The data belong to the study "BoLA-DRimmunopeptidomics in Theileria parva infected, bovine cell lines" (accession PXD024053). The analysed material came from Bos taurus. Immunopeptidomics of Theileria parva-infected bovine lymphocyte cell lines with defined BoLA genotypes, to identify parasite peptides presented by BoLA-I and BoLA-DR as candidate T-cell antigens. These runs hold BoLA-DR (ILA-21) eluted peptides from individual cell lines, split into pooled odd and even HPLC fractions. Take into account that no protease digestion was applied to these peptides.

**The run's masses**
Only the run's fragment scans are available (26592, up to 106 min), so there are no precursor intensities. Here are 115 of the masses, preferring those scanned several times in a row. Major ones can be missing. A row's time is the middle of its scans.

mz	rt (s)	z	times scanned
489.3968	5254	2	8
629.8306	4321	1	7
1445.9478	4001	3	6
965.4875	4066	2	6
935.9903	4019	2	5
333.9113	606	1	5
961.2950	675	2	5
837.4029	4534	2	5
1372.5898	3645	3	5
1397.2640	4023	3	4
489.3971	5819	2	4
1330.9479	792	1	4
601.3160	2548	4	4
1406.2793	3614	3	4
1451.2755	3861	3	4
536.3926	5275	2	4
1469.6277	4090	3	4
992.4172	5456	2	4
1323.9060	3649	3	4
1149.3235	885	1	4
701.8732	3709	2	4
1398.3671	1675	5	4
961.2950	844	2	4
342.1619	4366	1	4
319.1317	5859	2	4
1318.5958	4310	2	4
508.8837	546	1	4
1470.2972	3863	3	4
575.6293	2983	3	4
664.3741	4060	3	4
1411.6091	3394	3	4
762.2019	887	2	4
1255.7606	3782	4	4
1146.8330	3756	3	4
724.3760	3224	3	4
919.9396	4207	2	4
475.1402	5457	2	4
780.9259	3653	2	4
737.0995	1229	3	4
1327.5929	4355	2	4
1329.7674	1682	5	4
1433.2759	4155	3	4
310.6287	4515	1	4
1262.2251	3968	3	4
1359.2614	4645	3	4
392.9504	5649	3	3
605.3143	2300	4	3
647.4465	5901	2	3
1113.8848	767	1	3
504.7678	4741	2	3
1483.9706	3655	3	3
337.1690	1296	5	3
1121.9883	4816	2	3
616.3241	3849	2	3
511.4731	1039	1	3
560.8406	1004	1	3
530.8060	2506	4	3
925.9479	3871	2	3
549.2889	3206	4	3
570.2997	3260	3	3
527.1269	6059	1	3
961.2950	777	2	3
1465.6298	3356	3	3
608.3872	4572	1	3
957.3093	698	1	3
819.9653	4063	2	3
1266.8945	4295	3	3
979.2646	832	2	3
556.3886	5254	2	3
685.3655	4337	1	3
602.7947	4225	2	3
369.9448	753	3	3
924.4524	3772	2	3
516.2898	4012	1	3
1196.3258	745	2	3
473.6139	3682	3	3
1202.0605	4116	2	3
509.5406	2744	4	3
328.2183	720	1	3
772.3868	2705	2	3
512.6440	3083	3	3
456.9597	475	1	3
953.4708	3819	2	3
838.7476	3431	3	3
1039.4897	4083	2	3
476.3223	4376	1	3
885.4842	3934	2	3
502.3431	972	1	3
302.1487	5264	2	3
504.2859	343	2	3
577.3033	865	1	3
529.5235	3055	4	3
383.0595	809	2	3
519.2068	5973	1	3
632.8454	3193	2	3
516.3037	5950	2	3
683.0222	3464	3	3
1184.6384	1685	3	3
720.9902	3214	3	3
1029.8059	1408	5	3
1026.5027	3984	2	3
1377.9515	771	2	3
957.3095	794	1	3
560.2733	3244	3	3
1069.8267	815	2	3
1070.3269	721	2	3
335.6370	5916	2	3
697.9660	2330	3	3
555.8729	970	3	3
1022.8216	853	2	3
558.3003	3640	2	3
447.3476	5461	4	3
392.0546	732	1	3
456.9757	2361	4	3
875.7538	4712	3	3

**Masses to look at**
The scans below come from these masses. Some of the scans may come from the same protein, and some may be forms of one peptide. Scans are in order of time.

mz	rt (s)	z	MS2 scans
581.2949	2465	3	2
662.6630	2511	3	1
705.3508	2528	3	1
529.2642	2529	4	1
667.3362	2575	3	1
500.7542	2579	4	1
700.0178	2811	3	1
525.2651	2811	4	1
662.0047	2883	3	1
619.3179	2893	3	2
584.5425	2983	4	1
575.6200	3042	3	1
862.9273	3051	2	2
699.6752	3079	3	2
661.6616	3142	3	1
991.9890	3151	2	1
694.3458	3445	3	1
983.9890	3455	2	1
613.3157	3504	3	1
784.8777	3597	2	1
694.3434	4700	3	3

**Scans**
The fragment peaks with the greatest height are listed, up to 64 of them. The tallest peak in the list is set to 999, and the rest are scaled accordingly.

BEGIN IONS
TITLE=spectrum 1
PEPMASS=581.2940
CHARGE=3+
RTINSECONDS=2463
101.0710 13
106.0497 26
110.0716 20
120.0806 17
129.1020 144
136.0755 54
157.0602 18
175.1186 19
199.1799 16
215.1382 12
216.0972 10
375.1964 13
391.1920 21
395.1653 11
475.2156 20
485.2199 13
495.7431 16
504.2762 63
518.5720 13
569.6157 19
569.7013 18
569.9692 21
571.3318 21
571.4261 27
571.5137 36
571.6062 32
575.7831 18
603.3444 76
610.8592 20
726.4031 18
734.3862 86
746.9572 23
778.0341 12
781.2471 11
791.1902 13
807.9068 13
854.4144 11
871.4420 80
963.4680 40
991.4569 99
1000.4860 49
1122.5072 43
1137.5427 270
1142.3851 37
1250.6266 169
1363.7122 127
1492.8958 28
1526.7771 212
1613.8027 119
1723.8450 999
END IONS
Peptide call: QSYLIHEHMVITDR (prob. 99%)
Ion assignments:
  101.07 a1
  110.07 immonium H
  136.08 immonium Y
  175.12 y1
  215.14 internal IT
  216.10 b2
  391.19 y3
  475.22 b4-17
  495.74 b8-18^2+
  504.28 y4
  603.34 y5
  734.39 y6
  871.44 precursor^2+
  991.46 b8-17
  1000.49 y8
  1122.51 b9-17
  1137.54 y9
  1250.63 y10
  1363.71 y11
  1526.78 y12
  1613.80 y13

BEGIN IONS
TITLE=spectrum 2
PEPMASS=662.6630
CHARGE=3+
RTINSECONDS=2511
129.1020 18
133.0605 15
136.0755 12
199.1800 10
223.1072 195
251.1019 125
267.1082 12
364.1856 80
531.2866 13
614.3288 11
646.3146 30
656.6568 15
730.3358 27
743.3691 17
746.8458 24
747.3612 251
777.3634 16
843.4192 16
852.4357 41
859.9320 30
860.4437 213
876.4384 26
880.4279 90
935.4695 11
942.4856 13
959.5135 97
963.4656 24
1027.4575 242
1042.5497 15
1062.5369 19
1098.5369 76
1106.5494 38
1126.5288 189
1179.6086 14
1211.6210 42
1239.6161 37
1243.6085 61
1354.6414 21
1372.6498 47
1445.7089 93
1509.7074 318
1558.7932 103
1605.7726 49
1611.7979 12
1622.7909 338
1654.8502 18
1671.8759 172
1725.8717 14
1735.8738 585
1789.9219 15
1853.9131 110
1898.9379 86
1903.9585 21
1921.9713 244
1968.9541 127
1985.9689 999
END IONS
Peptide call: SYLIHEHM(ox)VITDRIEN (prob. 99%)
Ion assignments:
  133.06 y1
  136.08 immonium Y
  223.11 a2
  251.10 b2
  267.11 internal HE
  364.19 b3
  531.29 y4
  614.33 b5
  646.31 y5
  656.66 precursor-18^3+
  730.34 y6-17
  743.37 b6
  746.85 y12-17^2+
  747.36 y6
  843.42 y7-17
  852.44 a7
  859.93 y14-17^2+
  860.44 y7
  880.43 b7
  942.49 y8-17
  959.51 y8
  963.47 b8-64
  1027.46 b8
  1042.55 y9-64
  1062.54 b9-64
  1098.54 a9
  1106.55 y9
  1126.53 b9
  1179.61 y10-64
  1211.62 a10
  1239.62 b10
  1243.61 y10
  1354.64 y11-18
  1372.65 y11
  1445.71 y12-64
  1509.71 y12
  1558.79 y13-64
  1605.77 y13-17
  1611.80 b13
  1622.79 y13
  1671.88 y14-64
  1735.87 y14
  1789.92 b15-64
  1853.91 b15
  1898.94 y15
  1985.97 precursor

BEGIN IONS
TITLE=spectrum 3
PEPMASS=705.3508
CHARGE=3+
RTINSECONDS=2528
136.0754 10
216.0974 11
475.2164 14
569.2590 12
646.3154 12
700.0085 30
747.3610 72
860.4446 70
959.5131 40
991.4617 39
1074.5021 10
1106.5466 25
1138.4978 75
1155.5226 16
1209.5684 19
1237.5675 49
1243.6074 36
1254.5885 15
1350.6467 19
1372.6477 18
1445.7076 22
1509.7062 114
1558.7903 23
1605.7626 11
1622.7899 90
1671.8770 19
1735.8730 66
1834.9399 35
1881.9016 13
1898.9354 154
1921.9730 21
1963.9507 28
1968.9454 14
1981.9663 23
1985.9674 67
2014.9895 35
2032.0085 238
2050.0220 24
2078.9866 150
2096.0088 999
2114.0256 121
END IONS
Against scan 2, this peptide measures about 128.06 Da heavier. Shared peaks include scan 2's y8, y9, y10, y11, y12, y13, y14 and y15. Moved by the same mass: scan 2's b8 to 1155.52 (b9 here), b9 to 1254.59 (b10 here), b15 to 1981.97 (b16 here).
Peptide call: QSYLIHEHM(ox)VITDRIEN (prob. 99%)
Ion assignments:
  136.08 immonium Y
  216.10 b2
  475.22 b4-17
  569.26 b9-18^2+
  646.32 y5
  747.36 y6
  860.44 y7
  959.51 y8
  991.46 b8-17
  1106.55 y9
  1138.50 b9-17
  1155.52 b9
  1237.57 b10-17
  1243.61 y10
  1254.59 b10
  1350.65 b11-17
  1372.65 y11
  1445.71 y12-64
  1509.71 y12
  1558.79 y13-64
  1605.76 y13-17
  1622.79 y13
  1671.88 y14-64
  1735.87 y14
  1834.94 y15-64
  1881.90 y15-17
  1898.94 y15
  1921.97 y16-64
  1963.95 b16-18
  1968.95 y16-17
  1981.97 b16
  1985.97 y16
  2114.03 precursor

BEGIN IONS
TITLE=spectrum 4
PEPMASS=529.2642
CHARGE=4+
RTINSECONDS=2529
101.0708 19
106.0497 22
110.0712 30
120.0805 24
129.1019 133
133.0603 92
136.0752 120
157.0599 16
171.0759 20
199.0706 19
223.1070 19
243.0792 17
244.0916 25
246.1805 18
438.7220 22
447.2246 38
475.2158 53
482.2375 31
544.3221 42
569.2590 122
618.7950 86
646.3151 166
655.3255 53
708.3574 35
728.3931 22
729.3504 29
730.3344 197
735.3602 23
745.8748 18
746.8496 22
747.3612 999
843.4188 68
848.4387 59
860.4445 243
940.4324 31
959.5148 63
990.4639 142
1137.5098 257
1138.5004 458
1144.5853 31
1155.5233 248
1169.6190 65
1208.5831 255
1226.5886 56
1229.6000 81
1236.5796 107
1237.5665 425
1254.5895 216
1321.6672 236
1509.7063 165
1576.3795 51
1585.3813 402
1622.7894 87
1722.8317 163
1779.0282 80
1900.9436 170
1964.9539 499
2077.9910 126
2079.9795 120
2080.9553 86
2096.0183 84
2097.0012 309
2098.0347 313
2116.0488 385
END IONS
The same neutral mass as scan 3, in a different charge state and at about the same time. Recurring here: that scan's b9, b10, y5, y6, y7, y8, y12 and y13.
Peptide call: QSYLIHEHM(ox)VITDRIEN (prob. 70%) or QSYLIHEH(ox)MVITDRIEN (prob. 10%) or QSYLIH(ox)EHMVITDRIEN (prob. 10%)
Positional isomers that this scan does not fully resolve.
Ion assignments for the first candidate:
  101.07 a1
  110.07 immonium H
  133.06 y1
  136.08 immonium Y
  199.07 b2-17
  244.09 y2-18
  475.22 b4-17
  569.26 b9-18^2+
  618.80 b10-18^2+
  646.32 y5
  729.35 y6-18
  730.33 y6-17
  746.85 y12-17^2+
  747.36 y6
  843.42 y7-17
  860.44 y7
  959.51 y8
  1137.51 b9-18
  1138.50 b9-17
  1155.52 b9
  1226.59 y10-17
  1236.58 b10-18
  1237.57 b10-17
  1254.59 b10
  1509.71 y12
  1622.79 y13
  1722.83 b14-17
  1964.95 b16-17

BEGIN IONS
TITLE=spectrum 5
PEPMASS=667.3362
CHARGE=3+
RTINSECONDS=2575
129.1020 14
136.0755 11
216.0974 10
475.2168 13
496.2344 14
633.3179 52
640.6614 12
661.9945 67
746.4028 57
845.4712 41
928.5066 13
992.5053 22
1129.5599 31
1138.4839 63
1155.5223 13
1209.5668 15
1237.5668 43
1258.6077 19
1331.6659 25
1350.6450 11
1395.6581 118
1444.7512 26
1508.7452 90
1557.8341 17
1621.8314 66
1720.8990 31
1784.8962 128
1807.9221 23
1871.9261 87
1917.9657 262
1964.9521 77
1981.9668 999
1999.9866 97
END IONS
Against scan 3, this peptide measures about 114.04 Da lighter. Shared peaks include scan 3's b2 and b9. Shifted by that mass: scan 3's y6 to 633.32 (y5 here), y7 to 746.40 (y6 here), y8 to 845.47 (y7 here), y9 to 992.51 (y8 here), y10 to 1129.56 (y9 here).
Peptide call: QSYLIHEHM(ox)VITDRIE (prob. 99%)
Ion assignments:
  136.08 immonium Y
  216.10 b2
  475.22 b4-17
  496.23 b8-17^2+
  633.32 y5
  746.40 y6
  845.47 y7
  928.51 y8-64
  992.51 y8
  1129.56 y9
  1155.52 b9
  1237.57 b10-17
  1258.61 y10
  1331.67 y11-64
  1350.65 b11-17
  1395.66 y11
  1444.75 y12-64
  1508.75 y12
  1557.83 y13-64
  1621.83 y13
  1720.90 y14-64
  1784.90 y14
  1807.92 y15-64
  1871.93 y15
  1999.99 precursor

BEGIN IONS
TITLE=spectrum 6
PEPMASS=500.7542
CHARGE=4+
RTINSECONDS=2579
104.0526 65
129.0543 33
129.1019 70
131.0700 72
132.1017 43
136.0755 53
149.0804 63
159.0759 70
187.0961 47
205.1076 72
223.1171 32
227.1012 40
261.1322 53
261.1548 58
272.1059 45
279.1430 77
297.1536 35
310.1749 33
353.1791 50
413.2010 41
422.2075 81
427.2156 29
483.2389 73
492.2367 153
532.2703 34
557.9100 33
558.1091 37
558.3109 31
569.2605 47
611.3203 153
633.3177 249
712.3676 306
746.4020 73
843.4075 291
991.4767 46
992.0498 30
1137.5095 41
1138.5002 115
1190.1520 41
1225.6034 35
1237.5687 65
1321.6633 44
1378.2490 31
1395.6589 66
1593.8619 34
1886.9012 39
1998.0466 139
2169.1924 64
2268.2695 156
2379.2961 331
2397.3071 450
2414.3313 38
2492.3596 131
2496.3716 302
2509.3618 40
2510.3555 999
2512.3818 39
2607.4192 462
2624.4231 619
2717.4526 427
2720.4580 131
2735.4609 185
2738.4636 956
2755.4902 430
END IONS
Same neutral mass as scan 5, in a different charge state and at about the same time. Recurring here: that scan's y5, y6 and y11.
Peptide call: QSYLIHEHM(ox)VITDRIE (prob. 90%)
Ion assignments:
  104.05 immonium M
  136.08 immonium Y
  427.22 b7-18^2+
  532.27 y4
  569.26 b9-18^2+
  633.32 y5
  746.40 y6
  1137.51 b9-18
  1138.50 b9-17
  1237.57 b10-17
  1395.66 y11

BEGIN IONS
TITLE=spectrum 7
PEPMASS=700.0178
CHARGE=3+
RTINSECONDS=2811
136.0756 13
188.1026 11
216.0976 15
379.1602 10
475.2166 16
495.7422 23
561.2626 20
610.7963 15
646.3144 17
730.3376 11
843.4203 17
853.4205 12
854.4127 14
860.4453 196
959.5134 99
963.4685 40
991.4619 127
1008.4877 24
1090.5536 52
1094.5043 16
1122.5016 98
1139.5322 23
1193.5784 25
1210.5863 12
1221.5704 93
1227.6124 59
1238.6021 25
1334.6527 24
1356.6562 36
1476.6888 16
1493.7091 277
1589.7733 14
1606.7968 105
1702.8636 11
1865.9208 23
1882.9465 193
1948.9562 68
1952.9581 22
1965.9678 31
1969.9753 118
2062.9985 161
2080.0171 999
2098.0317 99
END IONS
Compared with scan 3, the neutral mass is about 16.00 Da lighter. The peaks in common include scan 3's b2, y5, y7 and y8. Shifted by that mass: that scan's b9 to 1139.53, b10 to 1238.60, b16 to 1965.97, y9 to 1090.55, y10 to 1227.61.
Peptide call: QSYLIHEHMVITDRIEN (prob. 99%)
Ion assignments:
  136.08 immonium Y
  188.10 a2
  216.10 b2
  379.16 b3
  475.22 b4-17
  495.74 b8-18^2+
  561.26 b9-18^2+
  610.80 b10-18^2+
  646.31 y5
  730.34 y6-17
  843.42 y7-17
  853.42 b7-18
  860.45 y7
  959.51 y8
  991.46 b8-17
  1008.49 b8
  1090.55 y9
  1122.50 b9-17
  1139.53 b9
  1210.59 y10-17
  1221.57 b10-17
  1227.61 y10
  1238.60 b10
  1334.65 b11-17
  1356.66 y11
  1476.69 y12-17
  1493.71 y12
  1589.77 y13-17
  1606.80 y13
  1702.86 y14-17
  1865.92 y15-17
  1882.95 y15
  1948.96 b16-17
  1952.96 y16-17
  1965.97 b16
  1969.98 y16
  2098.03 precursor

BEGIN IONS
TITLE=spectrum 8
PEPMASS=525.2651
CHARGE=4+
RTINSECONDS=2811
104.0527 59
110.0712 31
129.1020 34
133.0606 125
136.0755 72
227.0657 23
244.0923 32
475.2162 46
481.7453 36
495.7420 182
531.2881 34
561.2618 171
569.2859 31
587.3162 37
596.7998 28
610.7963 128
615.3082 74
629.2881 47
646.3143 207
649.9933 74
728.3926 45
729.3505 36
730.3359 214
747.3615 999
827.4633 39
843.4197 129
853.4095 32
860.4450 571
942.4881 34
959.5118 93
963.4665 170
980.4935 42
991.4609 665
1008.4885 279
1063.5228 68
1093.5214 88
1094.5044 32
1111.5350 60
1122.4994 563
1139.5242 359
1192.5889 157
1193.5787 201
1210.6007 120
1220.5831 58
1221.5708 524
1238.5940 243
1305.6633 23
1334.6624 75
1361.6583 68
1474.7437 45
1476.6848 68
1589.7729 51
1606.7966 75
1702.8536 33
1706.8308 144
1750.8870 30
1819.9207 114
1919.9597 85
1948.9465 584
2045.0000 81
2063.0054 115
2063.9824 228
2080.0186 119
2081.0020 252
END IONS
Same neutral mass as scan 7, in a different charge state and at about the same time. Recurring here: that scan's b8, b9, b10, y5, y7, y8 and y13.
Peptide call: QSYLIHEHMVITDRIEN (prob. 99%)
Ion assignments:
  104.05 immonium M
  110.07 immonium H
  133.06 y1
  136.08 immonium Y
  244.09 y2-18
  475.22 b4-17
  495.74 b8-18^2+
  531.29 y4
  561.26 b9-18^2+
  587.32 b5-18
  610.80 b10-18^2+
  629.29 y5-17
  646.31 y5
  729.35 y6-18
  730.34 y6-17
  747.36 y6
  843.42 y7-17
  860.45 y7
  942.49 y8-17
  959.51 y8
  980.49 a8
  991.46 b8-17
  1008.49 b8
  1111.54 a9
  1122.50 b9-17
  1139.52 b9
  1210.60 a10
  1220.58 b10-18
  1221.57 b10-17
  1238.59 b10
  1334.66 b11-17
  1476.68 y12-17
  1589.77 y13-17
  1606.80 y13
  1702.85 y14-17
  1706.83 b14-17
  1819.92 b15-17
  1948.95 b16-17

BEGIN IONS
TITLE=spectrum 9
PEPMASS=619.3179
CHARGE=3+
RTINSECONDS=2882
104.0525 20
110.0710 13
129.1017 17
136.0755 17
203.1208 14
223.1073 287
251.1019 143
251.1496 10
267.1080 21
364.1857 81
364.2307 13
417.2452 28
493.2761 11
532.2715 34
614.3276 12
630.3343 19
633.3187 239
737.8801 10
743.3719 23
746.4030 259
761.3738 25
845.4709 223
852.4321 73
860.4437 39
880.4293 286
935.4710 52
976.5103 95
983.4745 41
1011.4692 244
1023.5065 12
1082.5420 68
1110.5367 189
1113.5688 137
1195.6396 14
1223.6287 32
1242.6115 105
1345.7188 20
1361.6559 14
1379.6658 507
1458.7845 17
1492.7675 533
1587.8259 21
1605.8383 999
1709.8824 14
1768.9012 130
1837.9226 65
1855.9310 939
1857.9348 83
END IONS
Compared with scan 2, the neutral mass is about 130.04 Da lighter. Shared peaks include that scan's b2, b3, b5, b6 and b7. Moved by the same mass: that scan's y9 to 976.51 (y8 here), y10 to 1113.57 (y9 here), y11 to 1242.61 (y10 here), y12 to 1379.67 (y11 here), y13 to 1492.77 (y12 here).
Peptide call: SYLIHEHMVITDRIE (prob. 99%)
Ion assignments:
  104.05 immonium M
  110.07 immonium H
  136.08 immonium Y
  223.11 a2
  251.10 b2
  251.15 internal IH
  267.11 internal HE
  364.19 b3
  364.23 internal LIH
  417.25 y3
  493.28 internal LIHE
  532.27 y4
  614.33 b5
  633.32 y5
  737.88 y12-18^2+
  743.37 b6
  746.40 y6
  845.47 y7
  852.43 a7
  880.43 b7
  976.51 y8
  983.47 a8
  1011.47 b8
  1082.54 a9
  1110.54 b9
  1113.57 y9
  1223.63 b10
  1242.61 y10
  1361.66 y11-18
  1379.67 y11
  1492.77 y12
  1587.83 y13-18
  1605.84 y13
  1768.90 y14
  1855.93 precursor

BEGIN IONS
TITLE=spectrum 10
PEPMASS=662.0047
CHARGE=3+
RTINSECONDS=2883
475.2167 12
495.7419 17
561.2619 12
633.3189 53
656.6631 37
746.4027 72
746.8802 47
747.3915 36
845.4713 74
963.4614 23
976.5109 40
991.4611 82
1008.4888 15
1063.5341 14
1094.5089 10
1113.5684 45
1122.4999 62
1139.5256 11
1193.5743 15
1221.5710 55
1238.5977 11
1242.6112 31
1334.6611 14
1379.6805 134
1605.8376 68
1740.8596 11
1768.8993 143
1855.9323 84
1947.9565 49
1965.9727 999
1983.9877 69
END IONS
Against scan 5, this peptide measures about 15.99 Da lighter. Shared peaks include that scan's y5, y6 and y7. Shifted by that mass: that scan's b9 to 1139.53, y8 to 976.51, y9 to 1113.57, y10 to 1242.61, y11 to 1379.68.
Peptide call: QSYLIHEHMVITDRIE (prob. 99%)
Ion assignments:
  475.22 b4-17
  495.74 b8-18^2+
  561.26 b9-18^2+
  633.32 y5
  746.40 y6
  746.88 y12^2+
  845.47 y7
  976.51 y8
  991.46 b8-17
  1008.49 b8
  1113.57 y9
  1122.50 b9-17
  1139.53 b9
  1221.57 b10-17
  1238.60 b10
  1242.61 y10
  1334.66 b11-17
  1379.68 y11
  1605.84 y13
  1768.90 y14
  1855.93 y15
  1983.99 precursor

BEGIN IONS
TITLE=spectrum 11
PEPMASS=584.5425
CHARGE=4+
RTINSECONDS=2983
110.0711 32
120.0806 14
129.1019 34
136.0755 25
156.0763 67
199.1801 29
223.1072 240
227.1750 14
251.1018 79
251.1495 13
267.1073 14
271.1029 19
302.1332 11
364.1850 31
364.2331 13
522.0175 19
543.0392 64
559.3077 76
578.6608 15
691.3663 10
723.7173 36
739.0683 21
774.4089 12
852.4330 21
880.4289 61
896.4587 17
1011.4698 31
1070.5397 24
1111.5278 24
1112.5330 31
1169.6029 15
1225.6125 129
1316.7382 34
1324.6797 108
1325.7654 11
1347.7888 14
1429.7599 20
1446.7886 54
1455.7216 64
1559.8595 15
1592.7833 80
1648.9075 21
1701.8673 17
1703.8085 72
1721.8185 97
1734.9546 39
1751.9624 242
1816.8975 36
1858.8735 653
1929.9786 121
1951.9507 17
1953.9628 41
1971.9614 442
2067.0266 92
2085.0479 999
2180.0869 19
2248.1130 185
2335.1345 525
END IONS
Compared with scan 9, this peptide measures about 479.21 Da heavier. The peaks in common include that scan's b2, b3, b7 and b8. Moved by the same mass: that scan's y3 to 896.46 (y7 here), y5 to 1112.53 (y9 here), y6 to 1225.61 (y10 here), y8 to 1455.72 (y12 here), y9 to 1592.78 (y13 here).
Peptide call: SYLIHEHMVITDRIENIDH (prob. 99%)
Ion assignments:
  110.07 immonium H
  136.08 immonium Y
  156.08 y1
  199.18 internal LI-28
  223.11 a2
  227.18 internal LI
  251.10 b2
  251.15 internal IH
  267.11 internal HE
  271.10 y2
  364.19 b3
  364.23 internal LIH
  522.02 y17^4+
  852.43 a7
  880.43 b7
  896.46 y7
  1011.47 b8
  1112.53 y9
  1225.61 y10
  1324.68 b11
  1455.72 y12
  1592.78 y13
  1703.81 y14-18
  1721.82 y14
  1858.87 y15
  1951.95 b16
  1953.96 y16-18
  1971.96 y16
  2067.03 y17-18
  2085.05 y17
  2180.09 b18
  2248.11 y18
  2335.13 precursor

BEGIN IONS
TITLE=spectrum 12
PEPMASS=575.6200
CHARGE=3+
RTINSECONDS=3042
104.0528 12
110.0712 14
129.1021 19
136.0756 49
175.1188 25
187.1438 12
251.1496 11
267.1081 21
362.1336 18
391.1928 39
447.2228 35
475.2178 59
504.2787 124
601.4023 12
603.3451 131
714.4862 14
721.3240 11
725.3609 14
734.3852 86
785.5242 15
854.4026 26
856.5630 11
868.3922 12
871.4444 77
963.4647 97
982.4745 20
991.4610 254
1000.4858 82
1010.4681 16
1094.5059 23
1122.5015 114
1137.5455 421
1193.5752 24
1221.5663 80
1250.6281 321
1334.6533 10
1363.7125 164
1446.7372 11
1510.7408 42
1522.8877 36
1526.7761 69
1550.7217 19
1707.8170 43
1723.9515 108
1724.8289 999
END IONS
Compared with scan 1, this peptide measures about 17.02 Da lighter. Recurring here: scan 1's y4, y5, y6, y8, y9, y10, y11 and y12.
Peptide call: (pyro)-QSYLIHEHMVITDR (prob. 99%)
Ion assignments:
  104.05 immonium M
  110.07 immonium H
  136.08 immonium Y
  175.12 y1
  251.15 internal IH
  267.11 internal HE
  362.13 b3
  391.19 y3
  447.22 a4
  475.22 b4
  504.28 y4
  603.35 y5
  725.36 b6
  734.39 y6
  854.40 b7
  871.44 y7
  963.46 a8
  982.47 y8-18
  991.46 b8
  1000.49 y8
  1094.51 a9
  1122.50 b9
  1137.55 y9
  1193.58 a10
  1221.57 b10
  1250.63 y10
  1334.65 b11
  1363.71 y11
  1526.78 y12
  1550.72 b13
  1724.83 precursor

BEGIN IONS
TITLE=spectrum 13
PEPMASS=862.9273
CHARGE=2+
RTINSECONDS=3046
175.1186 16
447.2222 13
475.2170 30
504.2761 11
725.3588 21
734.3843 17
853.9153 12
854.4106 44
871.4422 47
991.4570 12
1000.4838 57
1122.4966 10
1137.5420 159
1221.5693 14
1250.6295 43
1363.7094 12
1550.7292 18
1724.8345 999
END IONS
The same neutral mass as scan 12, at another charge and at about the same time. The peaks in common include that scan's y1, y4, y6, y7, y8, y9, y10 and y11.
Peptide call: (pyro)-QSYLIHEHMVITDR (prob. 99%)
Ion assignments:
  175.12 y1
  447.22 a4
  475.22 b4
  504.28 y4
  725.36 b6
  734.38 y6
  853.92 precursor-18^2+
  871.44 y7
  991.46 b8
  1000.48 y8
  1122.50 b9
  1137.54 y9
  1221.57 b10
  1250.63 y10
  1363.71 y11
  1550.73 b13
  1724.83 precursor

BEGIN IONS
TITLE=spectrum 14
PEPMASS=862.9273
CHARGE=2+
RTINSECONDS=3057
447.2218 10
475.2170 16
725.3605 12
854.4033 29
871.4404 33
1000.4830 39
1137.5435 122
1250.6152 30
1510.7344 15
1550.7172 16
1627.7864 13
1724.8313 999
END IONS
The same precursor as scan 13 and at about the same time. Shared peaks include that scan's b4, b6, b13, y7, y8, y9 and y10.
Peptide call: (pyro)-QSYLIHEHMVITDR (prob. 90%)
Ion assignments:
  447.22 a4
  475.22 b4
  725.36 b6
  854.40 b7
  871.44 y7
  1000.48 y8
  1137.54 y9
  1250.62 y10
  1550.72 b13
  1724.83 precursor

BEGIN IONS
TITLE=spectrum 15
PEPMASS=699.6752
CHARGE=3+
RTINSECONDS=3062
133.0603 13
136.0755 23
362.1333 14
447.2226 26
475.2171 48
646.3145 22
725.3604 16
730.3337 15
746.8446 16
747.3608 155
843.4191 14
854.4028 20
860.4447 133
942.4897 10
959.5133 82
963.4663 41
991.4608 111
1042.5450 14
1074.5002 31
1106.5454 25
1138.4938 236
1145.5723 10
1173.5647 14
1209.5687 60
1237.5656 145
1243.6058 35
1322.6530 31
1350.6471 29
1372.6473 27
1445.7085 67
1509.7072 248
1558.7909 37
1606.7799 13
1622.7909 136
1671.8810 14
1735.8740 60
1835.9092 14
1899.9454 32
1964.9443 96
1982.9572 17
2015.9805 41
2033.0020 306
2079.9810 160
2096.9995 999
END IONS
Relative to scan 3, this peptide measures about 17.03 Da lighter. The peaks in common include scan 3's y7, y8, y9, y10, y11, y12, y13 and y14. Shifted by that mass: scan 3's b9 to 1138.49, b10 to 1237.57, b16 to 1964.94.
Peptide call: (pyro)-QSYLIHEHM(ox)VITDRIEN (prob. 99%)
Ion assignments:
  133.06 y1
  136.08 immonium Y
  362.13 b3
  447.22 a4
  475.22 b4
  646.31 y5
  725.36 b6
  730.33 y6-17
  746.84 y12-17^2+
  747.36 y6
  843.42 y7-17
  854.40 b7
  860.44 y7
  942.49 y8-17
  959.51 y8
  963.47 a8
  991.46 b8
  1042.55 y9-64
  1074.50 b9-64
  1106.55 y9
  1138.49 b9
  1173.56 b10-64
  1209.57 a10
  1237.57 b10
  1243.61 y10
  1322.65 a11
  1350.65 b11
  1372.65 y11
  1445.71 y12-64
  1509.71 y12
  1558.79 y13-64
  1622.79 y13
  1671.88 y14-64
  1735.87 y14
  1835.91 b15
  1964.94 b16
  2097.00 precursor

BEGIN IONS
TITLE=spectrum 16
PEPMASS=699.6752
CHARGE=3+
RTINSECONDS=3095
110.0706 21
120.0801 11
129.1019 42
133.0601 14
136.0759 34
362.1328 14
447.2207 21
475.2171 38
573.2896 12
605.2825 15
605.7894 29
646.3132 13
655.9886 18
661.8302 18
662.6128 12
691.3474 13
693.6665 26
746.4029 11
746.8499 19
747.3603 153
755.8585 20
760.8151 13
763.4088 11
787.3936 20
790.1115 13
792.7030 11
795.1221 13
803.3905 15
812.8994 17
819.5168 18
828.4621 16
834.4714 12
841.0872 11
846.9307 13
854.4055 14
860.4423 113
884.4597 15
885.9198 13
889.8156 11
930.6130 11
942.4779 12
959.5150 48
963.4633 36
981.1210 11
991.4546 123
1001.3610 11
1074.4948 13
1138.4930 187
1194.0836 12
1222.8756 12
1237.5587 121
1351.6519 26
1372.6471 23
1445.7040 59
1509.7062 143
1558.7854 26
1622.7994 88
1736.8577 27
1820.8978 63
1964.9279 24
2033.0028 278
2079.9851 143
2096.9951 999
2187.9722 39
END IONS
Same precursor as scan 15. Recurring here: scan 15's y1, y5, y6, y7, y8, y11, y12 and y13.
Peptide call: (pyro)-QSYLIHEHM(ox)VITDRIEN (prob. 99%)
Ion assignments:
  110.07 immonium H
  133.06 y1
  136.08 immonium Y
  362.13 b3
  447.22 a4
  475.22 b4
  646.31 y5
  693.67 precursor-18^3+
  746.85 y12-17^2+
  747.36 y6
  803.39 y13-17^2+
  854.41 b7
  860.44 y7
  942.48 y8-17
  959.52 y8
  963.46 a8
  991.45 b8
  1074.49 b9-64
  1138.49 b9
  1237.56 b10
  1372.65 y11
  1445.70 y12-64
  1509.71 y12
  1558.79 y13-64
  1622.80 y13
  2097.00 precursor

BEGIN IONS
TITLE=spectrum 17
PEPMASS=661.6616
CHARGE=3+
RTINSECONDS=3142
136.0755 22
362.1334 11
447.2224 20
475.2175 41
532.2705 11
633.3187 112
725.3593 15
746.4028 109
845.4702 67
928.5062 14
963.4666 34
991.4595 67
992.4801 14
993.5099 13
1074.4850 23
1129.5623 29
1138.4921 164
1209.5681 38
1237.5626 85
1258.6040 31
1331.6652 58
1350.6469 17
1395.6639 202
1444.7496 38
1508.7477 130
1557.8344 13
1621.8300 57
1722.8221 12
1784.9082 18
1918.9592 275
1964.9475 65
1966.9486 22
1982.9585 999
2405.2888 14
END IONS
Relative to scan 5, the neutral mass is about 17.02 Da lighter. The peaks in common include that scan's y6, y7, y9, y10, y11, y12, y13 and y14. Shifted by that mass: scan 5's b9 to 1138.49.
Peptide call: (pyro)-QSYLIHEHM(ox)VITDRIE (prob. 99%)
Ion assignments:
  136.08 immonium Y
  362.13 b3
  447.22 a4
  475.22 b4
  532.27 y4
  633.32 y5
  725.36 b6
  746.40 y6
  845.47 y7
  928.51 y8-64
  963.47 a8
  991.46 b8
  1129.56 y9
  1138.49 b9
  1209.57 a10
  1237.56 b10
  1258.60 y10
  1331.67 y11-64
  1350.65 b11
  1395.66 y11
  1444.75 y12-64
  1508.75 y12
  1557.83 y13-64
  1621.83 y13
  1722.82 b14
  1784.91 y14
  1982.96 precursor

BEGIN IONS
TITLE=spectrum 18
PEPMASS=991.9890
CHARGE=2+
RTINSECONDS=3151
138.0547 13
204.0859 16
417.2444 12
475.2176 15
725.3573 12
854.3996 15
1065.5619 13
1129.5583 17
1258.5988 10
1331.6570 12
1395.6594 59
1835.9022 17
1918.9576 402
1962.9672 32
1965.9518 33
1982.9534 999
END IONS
Same neutral mass as scan 17, at another charge and at about the same time. Recurring here: scan 17's b4, b6, y9, y10 and y11.
Peptide call: (pyro)-QSYLIHEHM(ox)VITDRIE (prob. 90%)
Ion assignments:
  417.24 y3
  475.22 b4
  725.36 b6
  854.40 b7
  1065.56 y9-64
  1129.56 y9
  1258.60 y10
  1331.66 y11-64
  1395.66 y11
  1835.90 b15
  1982.95 precursor

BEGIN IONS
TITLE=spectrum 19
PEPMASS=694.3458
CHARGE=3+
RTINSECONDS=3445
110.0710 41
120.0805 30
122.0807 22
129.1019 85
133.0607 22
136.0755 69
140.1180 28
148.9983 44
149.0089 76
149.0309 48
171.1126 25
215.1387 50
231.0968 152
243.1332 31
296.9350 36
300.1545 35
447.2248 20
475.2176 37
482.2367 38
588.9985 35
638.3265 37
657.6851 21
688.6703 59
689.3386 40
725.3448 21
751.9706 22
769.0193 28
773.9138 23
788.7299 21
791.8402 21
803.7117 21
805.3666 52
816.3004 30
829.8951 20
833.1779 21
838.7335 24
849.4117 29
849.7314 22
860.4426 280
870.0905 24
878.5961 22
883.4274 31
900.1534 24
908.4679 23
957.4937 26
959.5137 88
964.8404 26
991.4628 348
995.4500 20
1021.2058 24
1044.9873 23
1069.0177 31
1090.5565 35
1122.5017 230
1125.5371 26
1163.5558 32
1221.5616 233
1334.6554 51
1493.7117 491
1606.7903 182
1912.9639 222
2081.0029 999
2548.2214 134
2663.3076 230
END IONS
Compared with scan 15, this peptide measures about 15.99 Da lighter. Shared peaks include scan 15's b4, b8, y1, y7 and y8. Moved by the same mass: scan 15's b9 to 1122.50, b10 to 1221.56, b11 to 1334.66, y9 to 1090.56, y12 to 1493.71.
Peptide call: (pyro)-QSYLIHEHMVITDRIEN (prob. 90%)
Ion assignments:
  110.07 immonium H
  133.06 y1
  136.08 immonium Y
  215.14 internal IT
  243.13 internal IE
  447.22 a4
  475.22 b4
  688.67 precursor-17^3+
  860.44 y7
  959.51 y8
  991.46 b8
  1090.56 y9
  1122.50 b9
  1221.56 b10
  1334.66 b11
  1493.71 y12
  1606.79 y13
  2081.00 precursor

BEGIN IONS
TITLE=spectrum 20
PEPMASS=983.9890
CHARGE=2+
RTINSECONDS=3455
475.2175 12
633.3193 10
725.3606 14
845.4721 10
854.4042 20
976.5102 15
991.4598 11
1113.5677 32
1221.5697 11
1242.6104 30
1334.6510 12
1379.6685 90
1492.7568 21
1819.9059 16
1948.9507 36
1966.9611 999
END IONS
Against scan 17, the neutral mass is about 16.00 Da lighter. Recurring here: that scan's b4, b6, b8, y5 and y7. Shifted by that mass: scan 17's b10 to 1221.57, b11 to 1334.65, y9 to 1113.57, y10 to 1242.61, y11 to 1379.67.
Peptide call: (pyro)-QSYLIHEHMVITDRIE (prob. 99%)
Ion assignments:
  475.22 b4
  633.32 y5
  725.36 b6
  845.47 y7
  854.40 b7
  976.51 y8
  991.46 b8
  1113.57 y9
  1221.57 b10
  1242.61 y10
  1334.65 b11
  1379.67 y11
  1492.76 y12
  1819.91 b15
  1966.96 precursor

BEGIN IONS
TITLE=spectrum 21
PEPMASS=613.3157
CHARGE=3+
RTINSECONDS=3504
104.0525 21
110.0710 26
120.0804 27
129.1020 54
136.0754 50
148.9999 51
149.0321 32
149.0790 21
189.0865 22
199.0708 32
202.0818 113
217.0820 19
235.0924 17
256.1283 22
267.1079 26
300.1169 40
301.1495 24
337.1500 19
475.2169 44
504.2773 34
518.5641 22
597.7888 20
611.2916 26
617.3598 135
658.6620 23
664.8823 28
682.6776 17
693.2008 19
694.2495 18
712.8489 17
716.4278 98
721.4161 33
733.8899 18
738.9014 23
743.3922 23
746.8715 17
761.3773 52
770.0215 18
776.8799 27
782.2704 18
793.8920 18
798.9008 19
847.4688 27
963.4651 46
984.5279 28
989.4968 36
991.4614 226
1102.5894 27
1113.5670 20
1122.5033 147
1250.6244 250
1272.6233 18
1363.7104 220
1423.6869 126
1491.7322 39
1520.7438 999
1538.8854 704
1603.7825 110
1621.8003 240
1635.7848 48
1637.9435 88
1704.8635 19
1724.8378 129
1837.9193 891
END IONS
Compared with scan 13, the neutral mass is about 113.09 Da heavier. Recurring here: that scan's b4, b8 and b9. Shifted by that mass: that scan's y4 to 617.36 (y5 here), y6 to 847.47 (y7 here), y7 to 984.53 (y8 here), y8 to 1113.57 (y9 here), y9 to 1250.62 (y10 here).
Peptide call: (pyro)-QSYLIHEHMVITDRI (prob. 99%)
Ion assignments:
  104.05 immonium M
  110.07 immonium H
  136.08 immonium Y
  199.07 b2
  475.22 b4
  504.28 y4
  611.29 b10^2+
  617.36 y5
  716.43 y6
  738.90 y12^2+
  847.47 y7
  963.47 a8
  984.53 y8
  991.46 b8
  1113.57 y9
  1122.50 b9
  1250.62 y10
  1363.71 y11
  1837.92 precursor

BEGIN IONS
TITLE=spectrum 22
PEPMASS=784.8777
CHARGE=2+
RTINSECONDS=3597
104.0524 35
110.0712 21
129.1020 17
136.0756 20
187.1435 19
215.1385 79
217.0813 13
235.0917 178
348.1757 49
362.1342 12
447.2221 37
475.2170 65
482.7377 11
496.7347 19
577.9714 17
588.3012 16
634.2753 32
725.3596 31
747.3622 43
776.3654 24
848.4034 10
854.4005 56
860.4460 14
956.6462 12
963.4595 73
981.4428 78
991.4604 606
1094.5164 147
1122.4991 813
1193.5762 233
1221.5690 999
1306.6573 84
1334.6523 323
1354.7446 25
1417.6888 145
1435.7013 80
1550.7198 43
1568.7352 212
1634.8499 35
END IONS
Relative to scan 12, the neutral mass is about 156.10 Da lighter. The peaks in common include scan 12's b3, b4, b6, b7, b8, b9, b10 and b11. Shifted by that mass: that scan's y3 to 235.09 (y2 here), y4 to 348.18 (y3 here), y9 to 981.44 (y8 here).
Peptide call: (pyro)-QSYLIHEHMVITD (prob. 99%)
Ion assignments:
  104.05 immonium M
  110.07 immonium H
  136.08 immonium Y
  187.14 internal IT-28
  215.14 internal IT
  217.08 y2-18
  235.09 y2
  348.18 y3
  362.13 b3
  447.22 a4
  475.22 b4
  588.30 b5
  725.36 b6
  776.37 precursor-17^2+
  854.40 b7
  963.46 a8
  981.44 y8
  991.46 b8
  1122.50 b9
  1193.58 a10
  1221.57 b10
  1306.66 a11
  1334.65 b11
  1417.69 b12-18
  1435.70 b12
  1568.74 precursor

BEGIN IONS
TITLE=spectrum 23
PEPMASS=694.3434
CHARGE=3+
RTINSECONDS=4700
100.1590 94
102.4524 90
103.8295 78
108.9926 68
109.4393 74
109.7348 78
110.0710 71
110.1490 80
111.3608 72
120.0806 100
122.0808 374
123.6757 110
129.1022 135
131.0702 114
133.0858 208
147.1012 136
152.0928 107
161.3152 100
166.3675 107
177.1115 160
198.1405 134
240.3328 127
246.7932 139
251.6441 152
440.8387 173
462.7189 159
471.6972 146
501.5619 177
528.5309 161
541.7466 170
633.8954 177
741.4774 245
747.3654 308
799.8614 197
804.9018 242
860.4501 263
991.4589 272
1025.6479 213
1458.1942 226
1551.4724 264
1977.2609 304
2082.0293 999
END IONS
Against scan 15, this peptide measures about 16.00 Da lighter. The peaks in common include that scan's b8, y6 and y7.
Peptide call: (pyro)-QSYLIHEHMVITDRIEN (prob. 60%)
Ion assignments:
  110.07 immonium H
  747.37 y6
  860.45 y7
  991.46 b8

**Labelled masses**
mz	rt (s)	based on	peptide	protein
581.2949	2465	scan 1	QSYLIHEHMVITDR	ITM2B
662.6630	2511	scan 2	SYLIHEHM(ox)VITDRIEN	ITM2B
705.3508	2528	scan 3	QSYLIHEHM(ox)VITDRIEN	ITM2B
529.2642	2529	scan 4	QSYLIHEHM(ox)VITDRIEN (site uncertain)	ITM2B
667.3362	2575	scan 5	QSYLIHEHM(ox)VITDRIE	ITM2B
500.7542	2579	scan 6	QSYLIHEHM(ox)VITDRIE	ITM2B
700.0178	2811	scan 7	QSYLIHEHMVITDRIEN	ITM2B
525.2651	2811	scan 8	QSYLIHEHMVITDRIEN	ITM2B
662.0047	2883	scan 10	QSYLIHEHMVITDRIE	ITM2B
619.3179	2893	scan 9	SYLIHEHMVITDRIE	ITM2B
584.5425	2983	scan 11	SYLIHEHMVITDRIENIDH	ITM2B
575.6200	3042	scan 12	(pyro)-QSYLIHEHMVITDR	ITM2B
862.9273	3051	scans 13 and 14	(pyro)-QSYLIHEHMVITDR	ITM2B
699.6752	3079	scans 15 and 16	(pyro)-QSYLIHEHM(ox)VITDRIEN	ITM2B
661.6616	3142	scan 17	(pyro)-QSYLIHEHM(ox)VITDRIE	ITM2B
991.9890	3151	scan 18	(pyro)-QSYLIHEHM(ox)VITDRIE	ITM2B
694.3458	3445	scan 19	(pyro)-QSYLIHEHMVITDRIEN	ITM2B
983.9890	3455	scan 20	(pyro)-QSYLIHEHMVITDRIE	ITM2B
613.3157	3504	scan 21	(pyro)-QSYLIHEHMVITDRI	ITM2B
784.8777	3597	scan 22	(pyro)-QSYLIHEHMVITD	ITM2B
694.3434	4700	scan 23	(pyro)-QSYLIHEHMVITDRIEN (uncertain)	ITM2B, if the peptide is right

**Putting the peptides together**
- Scans 1, 2, 3, 4, 5, 6, 7, 8, 9, 10, 11, 12, 13, 14, 15, 16, 17, 18, 19, 20, 21 and 22: 8 peptides of Integral membrane protein 2B (ITM2B, Q3T0P7). These scans cover residues 195-214 of its 266 residues. Scan 23 may belong here too.